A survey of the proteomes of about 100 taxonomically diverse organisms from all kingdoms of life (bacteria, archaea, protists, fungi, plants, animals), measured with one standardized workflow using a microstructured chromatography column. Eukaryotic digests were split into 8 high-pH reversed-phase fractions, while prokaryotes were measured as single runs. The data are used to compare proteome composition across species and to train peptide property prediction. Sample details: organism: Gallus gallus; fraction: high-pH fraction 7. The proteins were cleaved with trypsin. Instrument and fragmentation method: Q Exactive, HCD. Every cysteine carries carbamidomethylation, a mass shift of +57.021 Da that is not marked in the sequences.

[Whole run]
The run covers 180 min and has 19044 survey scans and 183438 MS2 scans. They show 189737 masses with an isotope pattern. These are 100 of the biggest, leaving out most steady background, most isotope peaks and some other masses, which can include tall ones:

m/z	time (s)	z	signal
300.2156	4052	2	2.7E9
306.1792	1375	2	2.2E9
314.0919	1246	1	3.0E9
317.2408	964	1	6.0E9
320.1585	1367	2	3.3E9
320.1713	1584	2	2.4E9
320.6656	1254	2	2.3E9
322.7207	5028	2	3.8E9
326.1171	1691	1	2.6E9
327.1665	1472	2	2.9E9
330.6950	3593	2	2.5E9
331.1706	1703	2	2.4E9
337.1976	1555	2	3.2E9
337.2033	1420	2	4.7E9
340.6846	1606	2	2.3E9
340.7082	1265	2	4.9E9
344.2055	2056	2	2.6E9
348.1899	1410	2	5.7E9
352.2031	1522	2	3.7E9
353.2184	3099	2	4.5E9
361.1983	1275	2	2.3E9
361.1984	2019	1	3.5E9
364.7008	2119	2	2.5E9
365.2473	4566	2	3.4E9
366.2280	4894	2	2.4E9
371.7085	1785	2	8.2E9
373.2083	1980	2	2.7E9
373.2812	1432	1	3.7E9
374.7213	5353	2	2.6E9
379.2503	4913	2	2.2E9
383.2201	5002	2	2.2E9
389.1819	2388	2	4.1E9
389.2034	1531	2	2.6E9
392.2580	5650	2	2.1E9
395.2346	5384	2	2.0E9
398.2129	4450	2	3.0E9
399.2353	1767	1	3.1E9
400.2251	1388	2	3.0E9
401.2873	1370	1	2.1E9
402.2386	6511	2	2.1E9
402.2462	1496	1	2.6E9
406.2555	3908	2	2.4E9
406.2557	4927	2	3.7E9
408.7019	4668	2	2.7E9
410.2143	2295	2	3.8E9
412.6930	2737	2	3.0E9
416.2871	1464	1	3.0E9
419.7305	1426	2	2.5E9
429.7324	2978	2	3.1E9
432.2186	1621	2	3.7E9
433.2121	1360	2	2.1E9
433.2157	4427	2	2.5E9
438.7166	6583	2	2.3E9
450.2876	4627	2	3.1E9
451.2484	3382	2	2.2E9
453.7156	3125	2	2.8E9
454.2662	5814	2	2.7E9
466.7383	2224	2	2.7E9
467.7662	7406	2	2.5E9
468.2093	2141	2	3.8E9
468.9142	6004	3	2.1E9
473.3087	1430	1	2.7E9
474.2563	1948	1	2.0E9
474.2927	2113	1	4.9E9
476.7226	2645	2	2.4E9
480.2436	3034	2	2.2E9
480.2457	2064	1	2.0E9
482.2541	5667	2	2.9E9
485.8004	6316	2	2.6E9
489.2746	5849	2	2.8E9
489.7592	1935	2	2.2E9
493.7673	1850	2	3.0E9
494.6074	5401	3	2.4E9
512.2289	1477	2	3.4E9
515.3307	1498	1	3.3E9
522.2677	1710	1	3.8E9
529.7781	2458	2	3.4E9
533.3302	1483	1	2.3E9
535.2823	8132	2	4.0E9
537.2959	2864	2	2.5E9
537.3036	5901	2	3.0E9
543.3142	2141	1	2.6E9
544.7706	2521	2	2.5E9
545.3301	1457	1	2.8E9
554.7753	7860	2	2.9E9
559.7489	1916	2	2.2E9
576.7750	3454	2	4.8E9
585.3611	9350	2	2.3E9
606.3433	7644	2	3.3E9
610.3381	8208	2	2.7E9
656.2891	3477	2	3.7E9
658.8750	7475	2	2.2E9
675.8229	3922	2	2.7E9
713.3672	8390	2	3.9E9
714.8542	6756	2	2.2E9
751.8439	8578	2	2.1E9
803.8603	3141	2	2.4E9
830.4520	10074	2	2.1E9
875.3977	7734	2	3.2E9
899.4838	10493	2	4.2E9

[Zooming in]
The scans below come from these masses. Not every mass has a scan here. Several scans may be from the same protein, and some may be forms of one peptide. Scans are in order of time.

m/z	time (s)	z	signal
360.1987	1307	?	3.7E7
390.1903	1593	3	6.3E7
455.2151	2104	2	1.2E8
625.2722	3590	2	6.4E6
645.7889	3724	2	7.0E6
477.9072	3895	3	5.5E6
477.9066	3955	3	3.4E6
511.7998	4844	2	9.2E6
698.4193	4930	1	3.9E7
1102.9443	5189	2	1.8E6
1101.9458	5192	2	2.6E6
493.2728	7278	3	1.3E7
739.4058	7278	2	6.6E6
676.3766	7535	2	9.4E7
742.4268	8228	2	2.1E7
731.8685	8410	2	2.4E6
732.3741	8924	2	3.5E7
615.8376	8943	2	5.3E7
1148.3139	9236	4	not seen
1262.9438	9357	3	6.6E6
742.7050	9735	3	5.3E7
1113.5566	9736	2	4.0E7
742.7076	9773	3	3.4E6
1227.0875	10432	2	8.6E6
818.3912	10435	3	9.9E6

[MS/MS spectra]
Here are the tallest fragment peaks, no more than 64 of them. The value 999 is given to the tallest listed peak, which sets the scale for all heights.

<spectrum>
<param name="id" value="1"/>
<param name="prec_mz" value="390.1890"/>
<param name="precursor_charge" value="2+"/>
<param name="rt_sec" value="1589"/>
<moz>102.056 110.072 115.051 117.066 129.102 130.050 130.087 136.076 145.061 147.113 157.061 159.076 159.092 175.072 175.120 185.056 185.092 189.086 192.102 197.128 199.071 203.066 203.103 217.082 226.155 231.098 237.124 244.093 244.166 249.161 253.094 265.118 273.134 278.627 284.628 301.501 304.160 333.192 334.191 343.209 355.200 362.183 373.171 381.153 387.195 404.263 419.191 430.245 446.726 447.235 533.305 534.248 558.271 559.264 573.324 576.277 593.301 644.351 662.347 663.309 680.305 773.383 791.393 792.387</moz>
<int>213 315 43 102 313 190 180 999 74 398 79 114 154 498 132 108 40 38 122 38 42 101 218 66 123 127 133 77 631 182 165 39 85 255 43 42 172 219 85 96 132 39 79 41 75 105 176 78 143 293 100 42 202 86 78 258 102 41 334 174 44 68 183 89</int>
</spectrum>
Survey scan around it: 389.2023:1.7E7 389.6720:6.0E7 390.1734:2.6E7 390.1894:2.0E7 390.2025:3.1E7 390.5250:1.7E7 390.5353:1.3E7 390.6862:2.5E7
Candidate sequences: unassigned

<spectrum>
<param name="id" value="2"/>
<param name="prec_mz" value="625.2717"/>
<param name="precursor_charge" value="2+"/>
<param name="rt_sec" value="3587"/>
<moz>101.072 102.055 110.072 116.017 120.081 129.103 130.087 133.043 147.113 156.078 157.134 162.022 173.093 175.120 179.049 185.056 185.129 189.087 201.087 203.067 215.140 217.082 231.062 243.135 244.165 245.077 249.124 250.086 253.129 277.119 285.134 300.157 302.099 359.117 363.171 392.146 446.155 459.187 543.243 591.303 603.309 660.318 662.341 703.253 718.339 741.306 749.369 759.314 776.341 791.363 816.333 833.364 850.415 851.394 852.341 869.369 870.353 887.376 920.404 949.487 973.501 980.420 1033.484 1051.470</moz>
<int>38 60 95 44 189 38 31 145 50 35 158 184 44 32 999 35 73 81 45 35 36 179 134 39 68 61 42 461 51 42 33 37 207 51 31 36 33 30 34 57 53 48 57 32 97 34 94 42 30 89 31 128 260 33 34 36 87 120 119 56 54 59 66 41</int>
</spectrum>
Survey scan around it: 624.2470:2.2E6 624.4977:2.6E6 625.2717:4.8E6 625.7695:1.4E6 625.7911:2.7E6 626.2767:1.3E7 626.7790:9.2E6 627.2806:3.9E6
Candidate sequences:
1) AIDENSEQIAC: very high
Source protein: Ankyrin repeat and FYVE domain containing 1 (ANKFY1, A0A8V1AMB3)
Marked peaks: 179.049 = y1; 250.086 = y2; 363.171 = y3; 185.129 = b2; 300.157 = b3; 543.243 = b5; 759.314 = b7; 887.376 = b8; 741.306 = b7-H2O; 869.369 = b8-H2O; 870.353 = b8-NH3; 157.134 = a2; 446.155 = int(DENS); 459.187 = int(NSEQ); 101.072 = Imm-Q; 102.055 = Imm-E; 133.043 = Imm-C(cam)

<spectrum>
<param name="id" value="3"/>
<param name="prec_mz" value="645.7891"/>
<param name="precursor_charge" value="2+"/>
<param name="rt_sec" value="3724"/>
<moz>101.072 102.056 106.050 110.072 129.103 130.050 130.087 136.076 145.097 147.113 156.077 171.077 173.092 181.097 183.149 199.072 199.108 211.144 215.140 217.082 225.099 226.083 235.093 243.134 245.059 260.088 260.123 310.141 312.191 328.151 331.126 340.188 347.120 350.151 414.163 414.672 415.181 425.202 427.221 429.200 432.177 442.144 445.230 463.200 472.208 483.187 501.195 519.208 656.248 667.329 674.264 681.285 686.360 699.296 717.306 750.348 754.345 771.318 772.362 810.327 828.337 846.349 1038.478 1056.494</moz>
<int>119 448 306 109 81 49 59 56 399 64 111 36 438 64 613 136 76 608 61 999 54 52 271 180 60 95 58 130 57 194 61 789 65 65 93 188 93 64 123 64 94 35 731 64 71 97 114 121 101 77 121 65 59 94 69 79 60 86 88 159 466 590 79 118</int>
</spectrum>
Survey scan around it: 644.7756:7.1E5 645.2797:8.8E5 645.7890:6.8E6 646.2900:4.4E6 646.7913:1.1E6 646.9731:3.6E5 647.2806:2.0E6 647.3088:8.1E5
Candidate sequences:
1) TASGDSPTEPLES: very high
Source protein: MICOS complex subunit MIC60 (IMMT, A0A8V0Z4N2)
Marked peaks: 106.050 = y1; 235.093 = y2; 445.230 = y4; 772.362 = y7; 173.092 = b2; 260.123 = b3; 432.177 = b5; 519.208 = b6; 717.306 = b8; 846.349 = b9; 1056.494 = b11; 217.082 = y2-H2O; 427.221 = y4-H2O; 414.163 = b5-H2O; 501.195 = b6-H2O; 699.296 = b8-H2O; 828.337 = b9-H2O; 1038.478 = b11-H2O; 145.097 = a2; 181.097 = int(PT-H2O); 183.149 = int(PL-CO); 199.108 = int(PT); 211.144 = int(PL); 215.140 = int(LE-CO); 243.134 = int(LE); 260.088 = int(SGD); 310.141 = int(PTE-H2O); 328.151 = int(PTE); 331.126 = int(ASGD); 340.188 = int(EPL); 347.120 = int(SGDS); 415.181 = int(SPTE); 425.202 = int(PTEP); 667.329 = int(PTEPLE); 102.056 = Imm-E

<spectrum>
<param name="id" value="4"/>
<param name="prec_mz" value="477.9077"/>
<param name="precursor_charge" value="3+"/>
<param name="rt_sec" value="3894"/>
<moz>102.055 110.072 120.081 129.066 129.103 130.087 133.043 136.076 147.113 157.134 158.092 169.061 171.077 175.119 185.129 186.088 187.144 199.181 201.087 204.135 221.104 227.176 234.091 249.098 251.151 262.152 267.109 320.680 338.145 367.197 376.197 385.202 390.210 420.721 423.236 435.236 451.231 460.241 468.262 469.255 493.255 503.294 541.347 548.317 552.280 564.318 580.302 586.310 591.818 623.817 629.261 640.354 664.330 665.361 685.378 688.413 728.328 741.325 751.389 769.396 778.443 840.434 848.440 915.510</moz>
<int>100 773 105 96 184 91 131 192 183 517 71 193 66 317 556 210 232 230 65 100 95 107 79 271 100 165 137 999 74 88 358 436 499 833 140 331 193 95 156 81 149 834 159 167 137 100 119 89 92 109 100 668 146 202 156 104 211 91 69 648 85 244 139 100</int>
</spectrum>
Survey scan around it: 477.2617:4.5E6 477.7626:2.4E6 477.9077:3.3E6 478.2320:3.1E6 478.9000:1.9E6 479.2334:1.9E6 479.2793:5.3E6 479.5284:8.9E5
Candidate sequences:
1) GQSPM(ox)HILGQYGK: very high
Source protein: Ankyrin repeat and FYVE domain containing 1 (ANKFY1, A0A8V1AMB3)
Marked peaks: 147.113 = y1; 204.135 = y2; 367.197 = y3; 552.280 = y5; 665.361 = y6; 778.443 = y7; 915.510 = y8; 580.302 = y10++; 623.817 = y11++; 186.088 = b2; 129.103 = y1-H2O; 130.087 = y1-NH3; 591.818 = y11-CH4SO++; 169.061 = b2-NH3; 158.092 = a2; 110.072 = Imm-H; 136.076 = Imm-Y

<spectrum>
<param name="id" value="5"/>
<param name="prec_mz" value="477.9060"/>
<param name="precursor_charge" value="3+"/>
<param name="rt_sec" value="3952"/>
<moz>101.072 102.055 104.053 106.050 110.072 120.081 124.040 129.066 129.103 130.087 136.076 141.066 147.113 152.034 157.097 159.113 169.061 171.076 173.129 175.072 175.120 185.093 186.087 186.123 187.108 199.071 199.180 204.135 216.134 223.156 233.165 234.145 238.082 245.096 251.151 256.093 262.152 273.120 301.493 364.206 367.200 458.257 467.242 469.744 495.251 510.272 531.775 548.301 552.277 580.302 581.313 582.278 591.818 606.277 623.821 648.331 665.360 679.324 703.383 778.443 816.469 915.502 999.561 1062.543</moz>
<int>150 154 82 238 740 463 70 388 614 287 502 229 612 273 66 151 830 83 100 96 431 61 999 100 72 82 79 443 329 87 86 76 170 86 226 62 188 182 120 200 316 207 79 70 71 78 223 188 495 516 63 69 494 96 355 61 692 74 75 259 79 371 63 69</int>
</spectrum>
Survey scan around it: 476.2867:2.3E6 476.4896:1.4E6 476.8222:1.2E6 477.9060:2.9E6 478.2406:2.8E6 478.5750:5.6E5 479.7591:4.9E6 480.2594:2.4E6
Same precursor as scan 4. Shared peaks include scan 4's y2, y3, y5, y6, y7, y8, y10++ and y11++.
Candidate sequences:
1) GQSPM(ox)HILGQYGK: very high
Source protein: Ankyrin repeat and FYVE domain containing 1 (ANKFY1, A0A8V1AMB3)
Marked peaks: 147.113 = y1; 204.135 = y2; 367.200 = y3; 495.251 = y4; 552.277 = y5; 665.360 = y6; 778.443 = y7; 915.502 = y8; 458.257 = y8++; 1062.543 = y9; 531.775 = y9++; 580.302 = y10++; 623.821 = y11++; 186.087 = b2; 273.120 = b3; 129.103 = y1-H2O; 130.087 = y1-NH3; 186.123 = y2-H2O; 187.108 = y2-NH3; 648.331 = y6-NH3; 548.301 = y10-CH4SO++; 591.818 = y11-CH4SO++; 679.324 = y12-NH3++; 169.061 = b2-NH3; 256.093 = b3-NH3; 606.277 = b11-NH3++; 157.097 = int(SP-CO); 185.093 = int(SP); 223.156 = int(HI-CO); 245.096 = int(PM(ox)); 251.151 = int(HI); 101.072 = Imm-Q; 104.053 = Imm-M; 110.072 = Imm-H; 136.076 = Imm-Y

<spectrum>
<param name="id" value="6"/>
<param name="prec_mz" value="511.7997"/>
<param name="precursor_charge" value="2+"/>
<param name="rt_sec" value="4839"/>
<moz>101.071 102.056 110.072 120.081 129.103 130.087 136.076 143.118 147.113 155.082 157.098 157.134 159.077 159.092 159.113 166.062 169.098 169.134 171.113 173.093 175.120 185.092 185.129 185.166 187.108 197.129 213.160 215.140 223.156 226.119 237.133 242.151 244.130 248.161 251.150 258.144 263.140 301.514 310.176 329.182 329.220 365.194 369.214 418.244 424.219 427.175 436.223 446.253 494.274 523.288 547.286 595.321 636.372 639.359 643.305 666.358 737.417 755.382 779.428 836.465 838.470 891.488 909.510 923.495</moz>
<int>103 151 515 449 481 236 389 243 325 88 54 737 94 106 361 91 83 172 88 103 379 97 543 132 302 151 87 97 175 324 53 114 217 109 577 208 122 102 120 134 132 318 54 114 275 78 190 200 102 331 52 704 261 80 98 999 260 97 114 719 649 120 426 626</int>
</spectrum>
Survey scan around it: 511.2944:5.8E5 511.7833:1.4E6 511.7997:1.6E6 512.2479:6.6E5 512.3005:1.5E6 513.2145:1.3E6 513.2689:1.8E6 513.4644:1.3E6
Candidate sequences:
1) IATTLVNYK: very high
Source protein: Ankyrin repeat and FYVE domain containing 1 (ANKFY1, A0A8V1AMB3)
Marked peaks: 147.113 = y1; 310.176 = y2; 424.219 = y3; 523.288 = y4; 636.372 = y5; 737.417 = y6; 369.214 = y6++; 838.470 = y7; 909.510 = y8; 185.129 = b2; 129.103 = y1-H2O; 130.087 = y1-NH3; 891.488 = y8-H2O; 446.253 = y8-H2O++; 157.134 = a2; 136.076 = Imm-Y

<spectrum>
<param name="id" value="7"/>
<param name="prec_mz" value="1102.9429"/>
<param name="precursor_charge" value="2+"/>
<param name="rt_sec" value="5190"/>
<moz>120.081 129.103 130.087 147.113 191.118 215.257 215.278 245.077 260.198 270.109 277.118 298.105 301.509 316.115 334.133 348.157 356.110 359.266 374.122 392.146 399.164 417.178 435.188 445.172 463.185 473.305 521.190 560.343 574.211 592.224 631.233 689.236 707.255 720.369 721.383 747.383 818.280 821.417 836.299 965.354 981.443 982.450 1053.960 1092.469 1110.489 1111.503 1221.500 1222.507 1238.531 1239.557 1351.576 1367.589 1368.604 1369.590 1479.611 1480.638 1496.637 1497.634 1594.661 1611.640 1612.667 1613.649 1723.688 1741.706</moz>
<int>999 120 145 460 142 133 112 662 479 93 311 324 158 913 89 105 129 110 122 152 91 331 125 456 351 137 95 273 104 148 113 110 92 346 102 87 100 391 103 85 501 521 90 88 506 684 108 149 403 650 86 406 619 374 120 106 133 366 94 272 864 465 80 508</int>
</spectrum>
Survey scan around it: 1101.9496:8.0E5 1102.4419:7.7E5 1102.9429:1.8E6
Candidate sequences:
1) EDAFEDEEQECTCSNVIK with an M+2 precursor: very high
Source protein: Methyltransferase-like protein 22 (METTL22, A0A8V0Z7S4)
Marked peaks: 147.113 = y1; 260.198 = y2; 359.266 = y3; 473.305 = y4; 560.343 = y5; 720.369 = y6; 821.417 = y7; 981.443 = y8; 1110.489 = y9; 1238.531 = y10; 1367.589 = y11; 1496.637 = y12; 1611.640 = y13; 245.077 = b2; 316.115 = b3; 463.185 = b4; 592.224 = b5; 707.255 = b6; 836.299 = b7; 965.354 = b8; 129.103 = y1-H2O; 130.087 = y1-NH3; 1092.469 = y9-H2O; 1221.500 = y10-NH3; 1479.611 = y12-NH3; 1594.661 = y13-NH3; 1723.688 = y14-NH3; 298.105 = b3-H2O; 445.172 = b4-H2O; 574.211 = b5-H2O; 689.236 = b6-H2O; 818.280 = b7-H2O; 435.188 = a4; 277.118 = int(FE); 348.157 = int(AFE); 356.110 = int(EDE-H2O); 374.122 = int(EDE); 392.146 = int(FED); 521.190 = int(FEDE); 120.081 = Imm-F; 982.450 = y8 13C; 1222.507 = y10-NH3 13C; 1368.604 = y11 13C; 1497.634 = y12 13C

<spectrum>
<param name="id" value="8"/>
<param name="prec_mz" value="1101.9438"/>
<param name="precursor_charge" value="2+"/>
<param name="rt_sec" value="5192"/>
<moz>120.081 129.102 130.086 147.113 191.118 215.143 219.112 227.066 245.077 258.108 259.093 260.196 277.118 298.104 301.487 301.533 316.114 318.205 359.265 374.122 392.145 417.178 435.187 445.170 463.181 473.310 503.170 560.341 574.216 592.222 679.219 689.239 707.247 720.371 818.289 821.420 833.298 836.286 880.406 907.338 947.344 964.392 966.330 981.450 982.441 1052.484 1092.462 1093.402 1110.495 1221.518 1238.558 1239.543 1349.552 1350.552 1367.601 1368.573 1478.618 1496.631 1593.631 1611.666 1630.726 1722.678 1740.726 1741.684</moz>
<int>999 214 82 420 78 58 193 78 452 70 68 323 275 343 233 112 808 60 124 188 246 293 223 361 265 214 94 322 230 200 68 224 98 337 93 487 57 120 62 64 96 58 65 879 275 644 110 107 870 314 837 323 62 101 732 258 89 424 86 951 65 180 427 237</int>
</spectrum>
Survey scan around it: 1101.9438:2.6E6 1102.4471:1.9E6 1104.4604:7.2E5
Candidate sequences:
1) EDAFEDEEQECTCSNVIK: very high
Source protein: Methyltransferase-like protein 22 (METTL22, A0A8V0Z7S4)
Marked peaks: 147.113 = y1; 260.196 = y2; 359.265 = y3; 473.310 = y4; 560.341 = y5; 720.371 = y6; 821.420 = y7; 981.450 = y8; 1110.495 = y9; 1238.558 = y10; 1367.601 = y11; 1496.631 = y12; 1611.666 = y13; 1740.726 = y14; 245.077 = b2; 316.114 = b3; 463.181 = b4; 592.222 = b5; 707.247 = b6; 836.286 = b7; 1093.402 = b9; 129.102 = y1-H2O; 130.086 = y1-NH3; 1221.518 = y10-NH3; 1350.552 = y11-NH3; 1478.618 = y12-H2O; 1593.631 = y13-H2O; 1722.678 = y14-H2O; 227.066 = b2-H2O; 298.104 = b3-H2O; 445.170 = b4-H2O; 574.216 = b5-H2O; 689.239 = b6-H2O; 818.289 = b7-H2O; 947.344 = b8-H2O; 435.187 = a4; 191.118 = int(AF-CO); 219.112 = int(AF); 258.108 = int(EQ); 259.093 = int(EE); 277.118 = int(FE); 374.122 = int(EDE); 392.145 = int(FED); 120.081 = Imm-F

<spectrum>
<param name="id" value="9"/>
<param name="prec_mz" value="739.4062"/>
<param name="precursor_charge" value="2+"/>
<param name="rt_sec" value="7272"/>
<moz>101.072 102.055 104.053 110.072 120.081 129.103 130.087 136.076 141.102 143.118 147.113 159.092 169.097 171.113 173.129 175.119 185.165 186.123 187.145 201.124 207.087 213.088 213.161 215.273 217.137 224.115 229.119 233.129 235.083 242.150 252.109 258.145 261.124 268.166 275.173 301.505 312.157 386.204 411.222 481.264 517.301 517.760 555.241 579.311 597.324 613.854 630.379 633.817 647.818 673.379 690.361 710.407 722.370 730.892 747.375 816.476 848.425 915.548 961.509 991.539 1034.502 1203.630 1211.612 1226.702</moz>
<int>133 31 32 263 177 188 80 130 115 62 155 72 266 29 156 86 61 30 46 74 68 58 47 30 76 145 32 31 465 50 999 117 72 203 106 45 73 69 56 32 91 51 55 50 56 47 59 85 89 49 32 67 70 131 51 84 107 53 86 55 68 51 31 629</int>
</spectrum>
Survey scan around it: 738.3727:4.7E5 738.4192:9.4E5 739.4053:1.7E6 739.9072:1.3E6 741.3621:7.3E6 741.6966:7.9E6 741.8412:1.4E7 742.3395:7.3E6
Candidate sequences:
1) NHPDVVSVILEQK: very high
Source protein: Ankyrin repeat and FYVE domain containing 1 (ANKFY1, A0A8V1AMB3)
Marked peaks: 147.113 = y1; 275.173 = y2; 517.301 = y4; 630.379 = y5; 816.476 = y7; 915.548 = y8; 1226.702 = y11; 613.854 = y11++; 252.109 = b2; 848.425 = b8; 961.509 = b9; 481.264 = b9++; 1203.630 = b11; 129.103 = y1-H2O; 130.087 = y1-NH3; 258.145 = y2-NH3; 386.204 = y3-H2O; 673.379 = y12-H2O++; 235.083 = b2-NH3; 224.115 = a2; 730.892 = precursor-NH3++; 185.165 = int(VI-CO); 213.088 = int(PD); 213.161 = int(VI); 312.157 = int(PDV); 411.222 = int(PDVV); 597.324 = int(PDVVSV); 101.072 = Imm-Q; 102.055 = Imm-E; 110.072 = Imm-H

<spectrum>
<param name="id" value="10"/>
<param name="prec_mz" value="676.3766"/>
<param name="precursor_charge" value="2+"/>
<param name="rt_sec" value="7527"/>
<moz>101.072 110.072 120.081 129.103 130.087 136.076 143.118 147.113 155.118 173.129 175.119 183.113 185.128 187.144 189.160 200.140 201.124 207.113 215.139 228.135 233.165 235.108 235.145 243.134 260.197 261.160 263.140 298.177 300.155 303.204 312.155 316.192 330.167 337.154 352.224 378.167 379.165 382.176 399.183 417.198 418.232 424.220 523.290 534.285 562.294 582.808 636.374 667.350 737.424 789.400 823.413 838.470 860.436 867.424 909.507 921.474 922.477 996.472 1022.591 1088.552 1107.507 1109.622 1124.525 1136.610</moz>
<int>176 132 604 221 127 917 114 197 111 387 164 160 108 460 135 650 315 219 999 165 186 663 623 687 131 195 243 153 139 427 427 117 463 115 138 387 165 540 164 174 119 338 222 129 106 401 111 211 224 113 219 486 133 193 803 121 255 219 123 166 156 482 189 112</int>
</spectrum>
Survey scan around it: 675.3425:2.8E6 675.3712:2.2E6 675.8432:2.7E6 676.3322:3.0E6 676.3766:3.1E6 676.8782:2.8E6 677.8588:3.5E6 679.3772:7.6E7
Compared with scan 6, this peptide measures about 329.15 Da heavier. Recurring here: that scan's y1, y3, y4, y5, y6, y7 and y8.
Candidate sequences:
1) LESIATTLVNYK: very high
Source protein: Ankyrin repeat and FYVE domain containing 1 (ANKFY1, A0A8V1AMB3)
Marked peaks: 147.113 = y1; 424.220 = y3; 523.290 = y4; 636.374 = y5; 737.424 = y6; 838.470 = y7; 909.507 = y8; 1022.591 = y9; 1109.622 = y10; 243.134 = b2; 330.167 = b3; 129.103 = y1-H2O; 130.087 = y1-NH3; 312.155 = b3-H2O; 215.139 = a2; 136.076 = Imm-Y

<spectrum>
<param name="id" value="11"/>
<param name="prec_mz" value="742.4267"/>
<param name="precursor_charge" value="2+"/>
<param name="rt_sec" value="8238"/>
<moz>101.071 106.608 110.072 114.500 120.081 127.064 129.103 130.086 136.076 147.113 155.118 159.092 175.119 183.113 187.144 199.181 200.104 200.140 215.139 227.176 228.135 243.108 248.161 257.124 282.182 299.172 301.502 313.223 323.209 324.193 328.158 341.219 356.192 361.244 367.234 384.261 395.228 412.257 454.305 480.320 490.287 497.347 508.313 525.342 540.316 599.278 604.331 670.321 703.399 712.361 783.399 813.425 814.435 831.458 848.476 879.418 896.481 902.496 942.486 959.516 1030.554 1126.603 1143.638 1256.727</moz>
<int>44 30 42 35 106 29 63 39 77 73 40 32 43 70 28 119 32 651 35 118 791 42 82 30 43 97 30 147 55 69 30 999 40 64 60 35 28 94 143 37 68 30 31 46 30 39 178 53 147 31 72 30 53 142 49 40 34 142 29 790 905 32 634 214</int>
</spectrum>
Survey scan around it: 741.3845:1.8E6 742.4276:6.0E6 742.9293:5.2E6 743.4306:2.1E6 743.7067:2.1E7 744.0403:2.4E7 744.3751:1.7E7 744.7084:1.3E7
Candidate sequences:
1) NLLLAGAQVNELTK: very high
Source protein: Ankyrin repeat and FYVE domain containing 1 (ANKFY1, A0A8V1AMB3)
Marked peaks: 147.113 = y1; 248.161 = y2; 361.244 = y3; 490.287 = y4; 604.331 = y5; 703.399 = y6; 831.458 = y7; 902.496 = y8; 959.516 = y9; 1030.554 = y10; 1143.638 = y11; 1256.727 = y12; 228.135 = b2; 341.219 = b3; 454.305 = b4; 525.342 = b5; 129.103 = y1-H2O; 130.086 = y1-NH3; 814.435 = y7-NH3; 942.486 = y9-NH3; 1126.603 = y11-NH3; 323.209 = b3-H2O; 324.193 = b3-NH3; 508.313 = b5-NH3; 200.140 = a2; 313.223 = a3; 497.347 = a5; 187.144 = int(LT-CO); 199.181 = int(LL-CO); 200.104 = int(AQ); 215.139 = int(LT); 227.176 = int(LL); 257.124 = int(GAQ); 299.172 = int(AQV); 356.192 = int(GAQV); 101.071 = Imm-Q

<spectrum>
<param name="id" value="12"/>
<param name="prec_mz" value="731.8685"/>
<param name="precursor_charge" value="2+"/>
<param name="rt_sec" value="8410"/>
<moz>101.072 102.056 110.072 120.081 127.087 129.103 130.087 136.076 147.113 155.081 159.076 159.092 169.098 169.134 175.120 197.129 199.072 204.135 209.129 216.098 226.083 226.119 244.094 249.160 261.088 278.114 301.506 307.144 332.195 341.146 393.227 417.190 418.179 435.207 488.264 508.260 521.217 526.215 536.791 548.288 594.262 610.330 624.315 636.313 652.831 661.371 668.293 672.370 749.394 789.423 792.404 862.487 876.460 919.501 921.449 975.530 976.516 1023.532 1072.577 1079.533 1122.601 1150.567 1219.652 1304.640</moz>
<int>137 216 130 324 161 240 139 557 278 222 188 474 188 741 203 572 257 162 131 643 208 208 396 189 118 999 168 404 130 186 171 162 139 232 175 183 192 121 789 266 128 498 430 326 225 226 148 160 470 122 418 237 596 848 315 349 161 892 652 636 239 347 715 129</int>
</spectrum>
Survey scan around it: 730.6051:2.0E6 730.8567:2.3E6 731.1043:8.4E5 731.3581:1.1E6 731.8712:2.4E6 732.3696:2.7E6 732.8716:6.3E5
Candidate sequences:
1) NEPVFSQLLQCK: very high
Source protein: Ankyrin repeat and FYVE domain containing 1 (ANKFY1, A0A8V1AMB3)
Marked peaks: 147.113 = y1; 307.144 = y2; 435.207 = y3; 548.288 = y4; 661.371 = y5; 789.423 = y6; 876.460 = y7; 1023.532 = y8; 1122.601 = y9; 1219.652 = y10; 610.330 = y10++; 244.094 = b2; 341.146 = b3; 129.103 = y1-H2O; 130.087 = y1-NH3; 417.190 = y3-H2O; 418.179 = y3-NH3; 226.083 = b2-H2O; 216.098 = a2; 672.370 = int(PVFSQL); 101.072 = Imm-Q; 102.056 = Imm-E; 120.081 = Imm-F

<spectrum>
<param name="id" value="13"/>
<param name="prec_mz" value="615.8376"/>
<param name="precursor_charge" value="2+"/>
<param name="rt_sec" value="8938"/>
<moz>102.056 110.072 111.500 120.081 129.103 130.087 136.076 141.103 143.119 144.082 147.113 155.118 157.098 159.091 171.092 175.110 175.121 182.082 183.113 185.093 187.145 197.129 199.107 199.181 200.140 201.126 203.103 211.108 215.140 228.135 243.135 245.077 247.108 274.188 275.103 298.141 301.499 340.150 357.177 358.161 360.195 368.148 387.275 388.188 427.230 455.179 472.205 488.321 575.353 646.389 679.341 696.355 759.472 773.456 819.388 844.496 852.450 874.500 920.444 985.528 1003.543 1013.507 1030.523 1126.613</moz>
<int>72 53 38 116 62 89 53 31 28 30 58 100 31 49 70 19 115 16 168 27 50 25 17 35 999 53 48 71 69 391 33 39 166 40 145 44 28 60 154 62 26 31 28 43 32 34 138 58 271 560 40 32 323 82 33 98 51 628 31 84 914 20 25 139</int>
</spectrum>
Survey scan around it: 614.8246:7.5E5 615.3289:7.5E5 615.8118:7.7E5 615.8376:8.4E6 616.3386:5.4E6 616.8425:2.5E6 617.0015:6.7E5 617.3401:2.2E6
Candidate sequences:
1) NLEDIASTLVR: very high
Source protein: Ankyrin repeat and FYVE domain containing 1 (ANKFY1, A0A8V1AMB3)
Marked peaks: 175.121 = y1; 274.188 = y2; 387.275 = y3; 488.321 = y4; 575.353 = y5; 646.389 = y6; 759.472 = y7; 874.500 = y8; 1003.543 = y9; 228.135 = b2; 357.177 = b3; 472.205 = b4; 985.528 = y9-H2O; 211.108 = b2-NH3; 340.150 = b3-NH3; 455.179 = b4-NH3; 200.140 = a2; 187.145 = int(TL-CO); 197.129 = int(TL-H2O); 215.140 = int(TL); 243.135 = int(LE); 245.077 = int(ED); 358.161 = int(LED); 102.056 = Imm-E

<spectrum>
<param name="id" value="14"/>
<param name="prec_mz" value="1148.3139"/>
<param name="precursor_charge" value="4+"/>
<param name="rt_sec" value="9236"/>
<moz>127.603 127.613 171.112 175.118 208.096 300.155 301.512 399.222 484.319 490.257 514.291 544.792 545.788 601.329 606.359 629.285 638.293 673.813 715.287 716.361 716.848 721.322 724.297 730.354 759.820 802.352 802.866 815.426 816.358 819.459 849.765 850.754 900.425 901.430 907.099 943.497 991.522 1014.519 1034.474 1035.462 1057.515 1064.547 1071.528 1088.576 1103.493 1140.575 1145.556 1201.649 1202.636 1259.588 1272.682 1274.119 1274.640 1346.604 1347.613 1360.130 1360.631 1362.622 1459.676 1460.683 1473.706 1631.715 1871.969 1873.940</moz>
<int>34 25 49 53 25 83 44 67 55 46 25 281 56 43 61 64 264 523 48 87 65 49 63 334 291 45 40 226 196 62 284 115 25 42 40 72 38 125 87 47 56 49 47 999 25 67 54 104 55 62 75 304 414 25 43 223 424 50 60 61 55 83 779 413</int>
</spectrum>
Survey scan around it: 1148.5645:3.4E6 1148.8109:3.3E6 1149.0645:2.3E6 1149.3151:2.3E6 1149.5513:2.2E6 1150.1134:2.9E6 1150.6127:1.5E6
Candidate sequences: unassigned

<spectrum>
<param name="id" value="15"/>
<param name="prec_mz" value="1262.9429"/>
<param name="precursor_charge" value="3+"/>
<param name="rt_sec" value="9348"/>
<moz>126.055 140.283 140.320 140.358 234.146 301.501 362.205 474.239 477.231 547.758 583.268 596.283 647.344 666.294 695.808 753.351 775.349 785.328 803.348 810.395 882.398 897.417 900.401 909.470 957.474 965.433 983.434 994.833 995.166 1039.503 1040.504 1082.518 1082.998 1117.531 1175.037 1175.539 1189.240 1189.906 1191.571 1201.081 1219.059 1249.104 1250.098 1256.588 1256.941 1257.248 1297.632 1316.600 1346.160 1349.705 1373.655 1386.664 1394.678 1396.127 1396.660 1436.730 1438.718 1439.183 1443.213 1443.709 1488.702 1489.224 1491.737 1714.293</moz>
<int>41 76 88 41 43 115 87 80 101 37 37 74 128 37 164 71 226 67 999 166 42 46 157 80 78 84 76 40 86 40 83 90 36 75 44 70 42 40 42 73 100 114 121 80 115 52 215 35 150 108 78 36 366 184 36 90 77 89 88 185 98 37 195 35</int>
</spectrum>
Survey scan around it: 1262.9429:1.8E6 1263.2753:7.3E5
Candidate sequences:
1) YGPQYGHPPPPPP(ox)PPDYGPHADSPVLMVYGLDQSK: very low
2) YGPQYGHPPPPPPP(ox)PDYGPHADSPVLMVYGLDQSK: very low
3) YGPQYGHPPPPPPPP(ox)DYGPHADSPVLMVYGLDQSK: very low
4) YGPQYGHPPPPPPPPDYGPHADSPVLM(ox)VYGLDQSK: very low
These differ only in where the modification sits.
Source protein: Heterogeneous nuclear ribonucleoprotein L (Hnrnpl, Q8R081, Mus musculus), if the peptide is right
Marked peaks (top candidate): 234.146 = y2; 362.205 = y3; 477.231 = y4; 647.344 = y6; 810.395 = y7; 909.470 = y8; 1040.504 = y9; 1349.705 = y12; 1436.730 = y13; 957.474 = y18++; 1250.098 = y23++; 666.294 = b6; 803.348 = b7; 900.401 = b8; 547.758 = b10++; 1191.571 = b11; 596.283 = b11++; 1082.998 = b20++; 1489.224 = b28++; 1386.664 = y26-H2O++; 785.328 = b7-H2O; 882.398 = b8-H2O; 775.349 = a7; 1256.941 = precursor-H2O+++; 1257.248 = precursor-NH3+++

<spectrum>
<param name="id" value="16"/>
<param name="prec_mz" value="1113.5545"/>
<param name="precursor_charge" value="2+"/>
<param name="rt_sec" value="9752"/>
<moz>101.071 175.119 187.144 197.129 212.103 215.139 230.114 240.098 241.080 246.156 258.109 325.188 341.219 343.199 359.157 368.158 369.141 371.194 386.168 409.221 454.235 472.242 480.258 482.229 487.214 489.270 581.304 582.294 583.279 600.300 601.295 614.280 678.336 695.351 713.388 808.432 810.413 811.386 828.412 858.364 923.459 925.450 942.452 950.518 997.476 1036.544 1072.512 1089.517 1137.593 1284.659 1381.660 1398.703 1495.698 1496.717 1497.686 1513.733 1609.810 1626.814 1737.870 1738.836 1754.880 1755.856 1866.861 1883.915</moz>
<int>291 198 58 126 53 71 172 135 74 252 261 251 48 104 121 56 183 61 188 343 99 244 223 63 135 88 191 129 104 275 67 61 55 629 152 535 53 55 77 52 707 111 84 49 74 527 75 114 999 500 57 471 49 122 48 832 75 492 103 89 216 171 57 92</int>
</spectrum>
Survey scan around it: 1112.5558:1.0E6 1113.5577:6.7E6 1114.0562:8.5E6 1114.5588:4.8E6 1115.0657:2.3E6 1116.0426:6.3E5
Candidate sequences:
1) LTQEQLDNFTLDINTAYAR: very high
Source protein: MICOS complex subunit MIC60 (IMMT, A0A8V0Z4N2)
Marked peaks: 175.119 = y1; 246.156 = y2; 409.221 = y3; 480.258 = y4; 581.304 = y5; 695.351 = y6; 808.432 = y7; 923.459 = y8; 1036.544 = y9; 1137.593 = y10; 1284.659 = y11; 1398.703 = y12; 1513.733 = y13; 1626.814 = y14; 1754.880 = y15; 1883.915 = y16; 215.139 = b2; 343.199 = b3; 472.242 = b4; 600.300 = b5; 713.388 = b6; 828.412 = b7; 942.452 = b8; 1089.517 = b9; 1496.717 = y13-NH3; 997.476 = y17-H2O++; 197.129 = b2-H2O; 325.188 = b3-H2O; 454.235 = b4-H2O; 582.294 = b5-H2O; 583.279 = b5-NH3; 811.386 = b7-NH3; 187.144 = a2; 212.103 = int(TQ-H2O); 230.114 = int(TQ); 240.098 = int(QE-H2O); 258.109 = int(QE); 359.157 = int(TQE); 368.158 = int(QEQ-H2O); 371.194 = int(EQL); 386.168 = int(QEQ); 487.214 = int(TQEQ); 101.071 = Imm-Q

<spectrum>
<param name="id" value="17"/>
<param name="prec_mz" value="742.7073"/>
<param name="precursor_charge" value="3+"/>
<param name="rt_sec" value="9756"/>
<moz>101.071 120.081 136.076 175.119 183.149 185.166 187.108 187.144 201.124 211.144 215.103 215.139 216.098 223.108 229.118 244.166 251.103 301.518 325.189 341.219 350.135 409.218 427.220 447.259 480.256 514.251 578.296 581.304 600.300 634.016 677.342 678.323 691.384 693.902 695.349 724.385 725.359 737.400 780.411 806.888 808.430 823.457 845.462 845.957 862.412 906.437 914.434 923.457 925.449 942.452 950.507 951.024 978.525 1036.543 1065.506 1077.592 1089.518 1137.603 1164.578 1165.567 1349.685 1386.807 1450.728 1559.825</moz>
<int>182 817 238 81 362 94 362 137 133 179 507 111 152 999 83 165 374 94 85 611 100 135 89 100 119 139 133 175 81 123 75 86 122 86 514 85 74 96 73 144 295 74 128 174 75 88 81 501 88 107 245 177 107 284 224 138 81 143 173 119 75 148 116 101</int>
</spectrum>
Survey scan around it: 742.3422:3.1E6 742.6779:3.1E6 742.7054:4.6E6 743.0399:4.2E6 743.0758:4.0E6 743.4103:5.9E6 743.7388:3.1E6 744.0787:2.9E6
Same neutral mass as scan 16, in a different charge state and at about the same time. The peaks in common include that scan's y1, y3, y4, y5, y6, y7, y8 and y9.
Candidate sequences:
1) LTQEQLDNFTLDINTAYAR: very high
Source protein: MICOS complex subunit MIC60 (IMMT, A0A8V0Z4N2)
Marked peaks: 175.119 = y1; 409.218 = y3; 480.256 = y4; 581.304 = y5; 695.349 = y6; 808.430 = y7; 923.457 = y8; 1036.543 = y9; 215.139 = b2; 600.300 = b5; 942.452 = b8; 1089.518 = b9; 677.342 = y6-H2O; 678.323 = y6-NH3; 906.437 = y8-NH3; 325.189 = b3-H2O; 187.144 = a2; 101.071 = Imm-Q; 120.081 = Imm-F; 136.076 = Imm-Y

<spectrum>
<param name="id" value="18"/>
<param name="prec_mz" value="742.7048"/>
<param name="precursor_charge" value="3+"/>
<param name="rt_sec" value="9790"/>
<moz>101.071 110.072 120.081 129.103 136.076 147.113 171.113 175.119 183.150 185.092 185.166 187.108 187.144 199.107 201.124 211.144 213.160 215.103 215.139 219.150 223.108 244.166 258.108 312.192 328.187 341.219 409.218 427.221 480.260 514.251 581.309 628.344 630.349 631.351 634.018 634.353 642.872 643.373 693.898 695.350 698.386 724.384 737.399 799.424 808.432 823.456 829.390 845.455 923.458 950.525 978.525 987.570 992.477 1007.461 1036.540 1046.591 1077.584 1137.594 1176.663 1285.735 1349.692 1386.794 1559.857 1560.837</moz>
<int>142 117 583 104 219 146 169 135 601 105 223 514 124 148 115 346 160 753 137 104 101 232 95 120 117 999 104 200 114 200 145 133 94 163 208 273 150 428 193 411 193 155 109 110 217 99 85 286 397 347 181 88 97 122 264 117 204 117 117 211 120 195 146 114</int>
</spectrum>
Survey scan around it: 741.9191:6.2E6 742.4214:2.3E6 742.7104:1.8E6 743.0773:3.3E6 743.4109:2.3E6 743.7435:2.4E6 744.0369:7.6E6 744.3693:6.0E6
Same neutral mass as scan 16, at another charge. The peaks in common include that scan's y3, y4, y5, y6, y7, y8, y9 and y10.
Candidate sequences:
1) LTQEQLDNFTLDINTAYAR: very high
Source protein: MICOS complex subunit MIC60 (IMMT, A0A8V0Z4N2)
Marked peaks: 175.119 = y1; 409.218 = y3; 480.260 = y4; 581.309 = y5; 695.350 = y6; 808.432 = y7; 923.458 = y8; 1036.540 = y9; 1137.594 = y10; 215.139 = b2; 187.144 = a2; 101.071 = Imm-Q; 120.081 = Imm-F; 136.076 = Imm-Y
Likely interfering peptide: DVIPITDSPIVVQQHMLPPK [z=3] - 147.113 = y1; 215.103 = b2; 244.166 = y2; 328.187 = b3; 341.219 = y3; 978.525 = y8; 1077.584 = y9; 1176.663 = y10; 1386.794 = y12

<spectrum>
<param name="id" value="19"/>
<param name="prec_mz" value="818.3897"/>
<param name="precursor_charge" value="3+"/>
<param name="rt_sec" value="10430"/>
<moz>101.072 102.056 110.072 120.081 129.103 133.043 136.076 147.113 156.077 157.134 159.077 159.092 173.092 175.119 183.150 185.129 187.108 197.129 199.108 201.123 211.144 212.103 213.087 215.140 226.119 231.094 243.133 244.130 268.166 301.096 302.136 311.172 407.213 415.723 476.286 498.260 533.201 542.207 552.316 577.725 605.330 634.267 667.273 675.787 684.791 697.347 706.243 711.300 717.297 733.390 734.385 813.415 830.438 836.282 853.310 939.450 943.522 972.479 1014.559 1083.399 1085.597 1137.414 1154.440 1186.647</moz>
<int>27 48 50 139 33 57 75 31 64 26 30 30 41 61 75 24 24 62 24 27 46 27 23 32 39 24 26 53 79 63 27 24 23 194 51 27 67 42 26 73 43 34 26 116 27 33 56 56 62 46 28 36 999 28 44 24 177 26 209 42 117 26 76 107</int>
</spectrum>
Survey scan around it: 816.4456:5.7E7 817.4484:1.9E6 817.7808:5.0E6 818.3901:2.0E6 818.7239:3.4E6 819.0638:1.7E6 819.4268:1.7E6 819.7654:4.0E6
Candidate sequences:
1) ASCSDNAFTEALTAALPQESLTR: very high
Source protein: MICOS complex subunit MIC60 (IMMT, A0A8V0Z4N2)
Marked peaks: 175.119 = y1; 476.286 = y4; 605.330 = y5; 733.390 = y6; 830.438 = y7; 415.723 = y7++; 943.522 = y8; 1014.559 = y9; 1085.597 = y10; 1186.647 = y11; 159.077 = b2; 706.243 = b7; 853.310 = b8; 1083.399 = b10; 1154.440 = b11; 813.415 = y7-NH3; 407.213 = y7-NH3++; 301.096 = b3-H2O; 836.282 = b8-NH3; 1137.414 = b11-NH3; 157.134 = int(AL-CO); 173.092 = int(TA); 183.150 = int(LP-CO); 185.129 = int(AL); 197.129 = int(LT-H2O); 201.123 = int(SL); 211.144 = int(LP); 215.140 = int(LT); 226.119 = int(PQ); 244.130 = int(TAA); 302.136 = int(TEA); 101.072 = Imm-Q; 102.056 = Imm-E; 120.081 = Imm-F; 133.043 = Imm-C(cam)

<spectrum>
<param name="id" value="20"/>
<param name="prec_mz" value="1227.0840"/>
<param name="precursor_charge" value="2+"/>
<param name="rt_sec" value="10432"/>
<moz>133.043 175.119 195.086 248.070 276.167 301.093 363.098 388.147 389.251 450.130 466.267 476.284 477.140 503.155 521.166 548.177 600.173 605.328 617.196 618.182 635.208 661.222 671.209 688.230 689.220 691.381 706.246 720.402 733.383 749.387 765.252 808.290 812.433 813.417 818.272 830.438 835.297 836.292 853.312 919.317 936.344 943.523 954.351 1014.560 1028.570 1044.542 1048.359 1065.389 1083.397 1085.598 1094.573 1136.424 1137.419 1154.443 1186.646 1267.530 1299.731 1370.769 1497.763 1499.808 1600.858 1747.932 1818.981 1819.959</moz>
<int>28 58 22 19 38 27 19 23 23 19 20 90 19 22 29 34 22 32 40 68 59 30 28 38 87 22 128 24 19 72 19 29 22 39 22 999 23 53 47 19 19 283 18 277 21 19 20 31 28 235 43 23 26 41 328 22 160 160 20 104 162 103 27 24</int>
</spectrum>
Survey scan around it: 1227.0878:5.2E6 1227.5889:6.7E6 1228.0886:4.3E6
The same neutral mass as scan 19, at another charge and at about the same time. The peaks in common include that scan's y4, y5, y6, y7, y8, y9, y10 and y11.
Candidate sequences:
1) ASCSDNAFTEALTAALPQESLTR: very high
Source protein: MICOS complex subunit MIC60 (IMMT, A0A8V0Z4N2)
Marked peaks: 175.119 = y1; 276.167 = y2; 389.251 = y3; 476.284 = y4; 605.328 = y5; 733.383 = y6; 830.438 = y7; 943.523 = y8; 1014.560 = y9; 1085.598 = y10; 1186.646 = y11; 1299.731 = y12; 1370.769 = y13; 1499.808 = y14; 1600.858 = y15; 1747.932 = y16; 521.166 = b5; 635.208 = b6; 706.246 = b7; 853.312 = b8; 1154.443 = b11; 1267.530 = b12; 812.433 = y7-H2O; 813.417 = y7-NH3; 301.093 = b3-H2O; 503.155 = b5-H2O; 617.196 = b6-H2O; 618.182 = b6-NH3; 688.230 = b7-H2O; 689.220 = b7-NH3; 836.292 = b8-NH3; 1065.389 = b10-H2O; 1136.424 = b11-H2O; 1137.419 = b11-NH3; 248.070 = int(SC); 363.098 = int(CSD); 388.147 = int(SDNA); 450.130 = int(SCSD); 477.140 = int(CSDN); 133.043 = Imm-C(cam)

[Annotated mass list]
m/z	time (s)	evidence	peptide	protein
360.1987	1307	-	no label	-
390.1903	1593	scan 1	no label	-
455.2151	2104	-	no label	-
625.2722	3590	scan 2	AIDENSEQIAC	ANKFY1
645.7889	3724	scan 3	TASGDSPTEPLES	IMMT
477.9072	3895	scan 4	GQSPM(ox)HILGQYGK	ANKFY1
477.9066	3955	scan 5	GQSPM(ox)HILGQYGK	ANKFY1
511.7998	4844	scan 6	IATTLVNYK	ANKFY1
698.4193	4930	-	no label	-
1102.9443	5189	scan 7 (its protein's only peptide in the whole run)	EDAFEDEEQECTCSNVIK with an M+2 precursor	METTL22 (rests on one peptide)
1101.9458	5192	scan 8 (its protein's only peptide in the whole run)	EDAFEDEEQECTCSNVIK	METTL22 (rests on one peptide)
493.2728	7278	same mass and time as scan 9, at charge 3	NHPDVVSVILEQK	ANKFY1
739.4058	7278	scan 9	NHPDVVSVILEQK	ANKFY1
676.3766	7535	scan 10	LESIATTLVNYK	ANKFY1
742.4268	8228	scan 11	NLLLAGAQVNELTK	ANKFY1
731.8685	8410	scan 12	NEPVFSQLLQCK	ANKFY1
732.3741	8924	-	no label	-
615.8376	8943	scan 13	NLEDIASTLVR	ANKFY1
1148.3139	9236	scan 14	no label	-
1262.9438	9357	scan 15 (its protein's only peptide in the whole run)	YGPQYGHPPPPPP(ox)PPDYGPHADSPVLMVYGLDQSK (only a guess)	Hnrnpl, if the peptide is right (rests on one peptide)
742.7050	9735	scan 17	LTQEQLDNFTLDINTAYAR	IMMT
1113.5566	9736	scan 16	LTQEQLDNFTLDINTAYAR	IMMT
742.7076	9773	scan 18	LTQEQLDNFTLDINTAYAR	IMMT
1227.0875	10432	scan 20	ASCSDNAFTEALTAALPQESLTR	IMMT
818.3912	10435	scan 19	ASCSDNAFTEALTAALPQESLTR	IMMT

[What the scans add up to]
- Scans 2, 4, 5, 6, 9, 10, 11, 12 and 13: 8 peptides of Ankyrin repeat and FYVE domain containing 1 (ANKFY1, A0A8V1AMB3). These scans cover residues 268-279, 379-390, 552-564, 697-707, 730-740, 922-935 and 1004-1016 of its 1167 residues.
- Scans 3, 16, 17, 18, 19 and 20: 3 peptides of MICOS complex subunit MIC60 (IMMT, A0A8V0Z4N2). These scans cover residues 514-532, 569-581 and 588-610 of its 742 residues.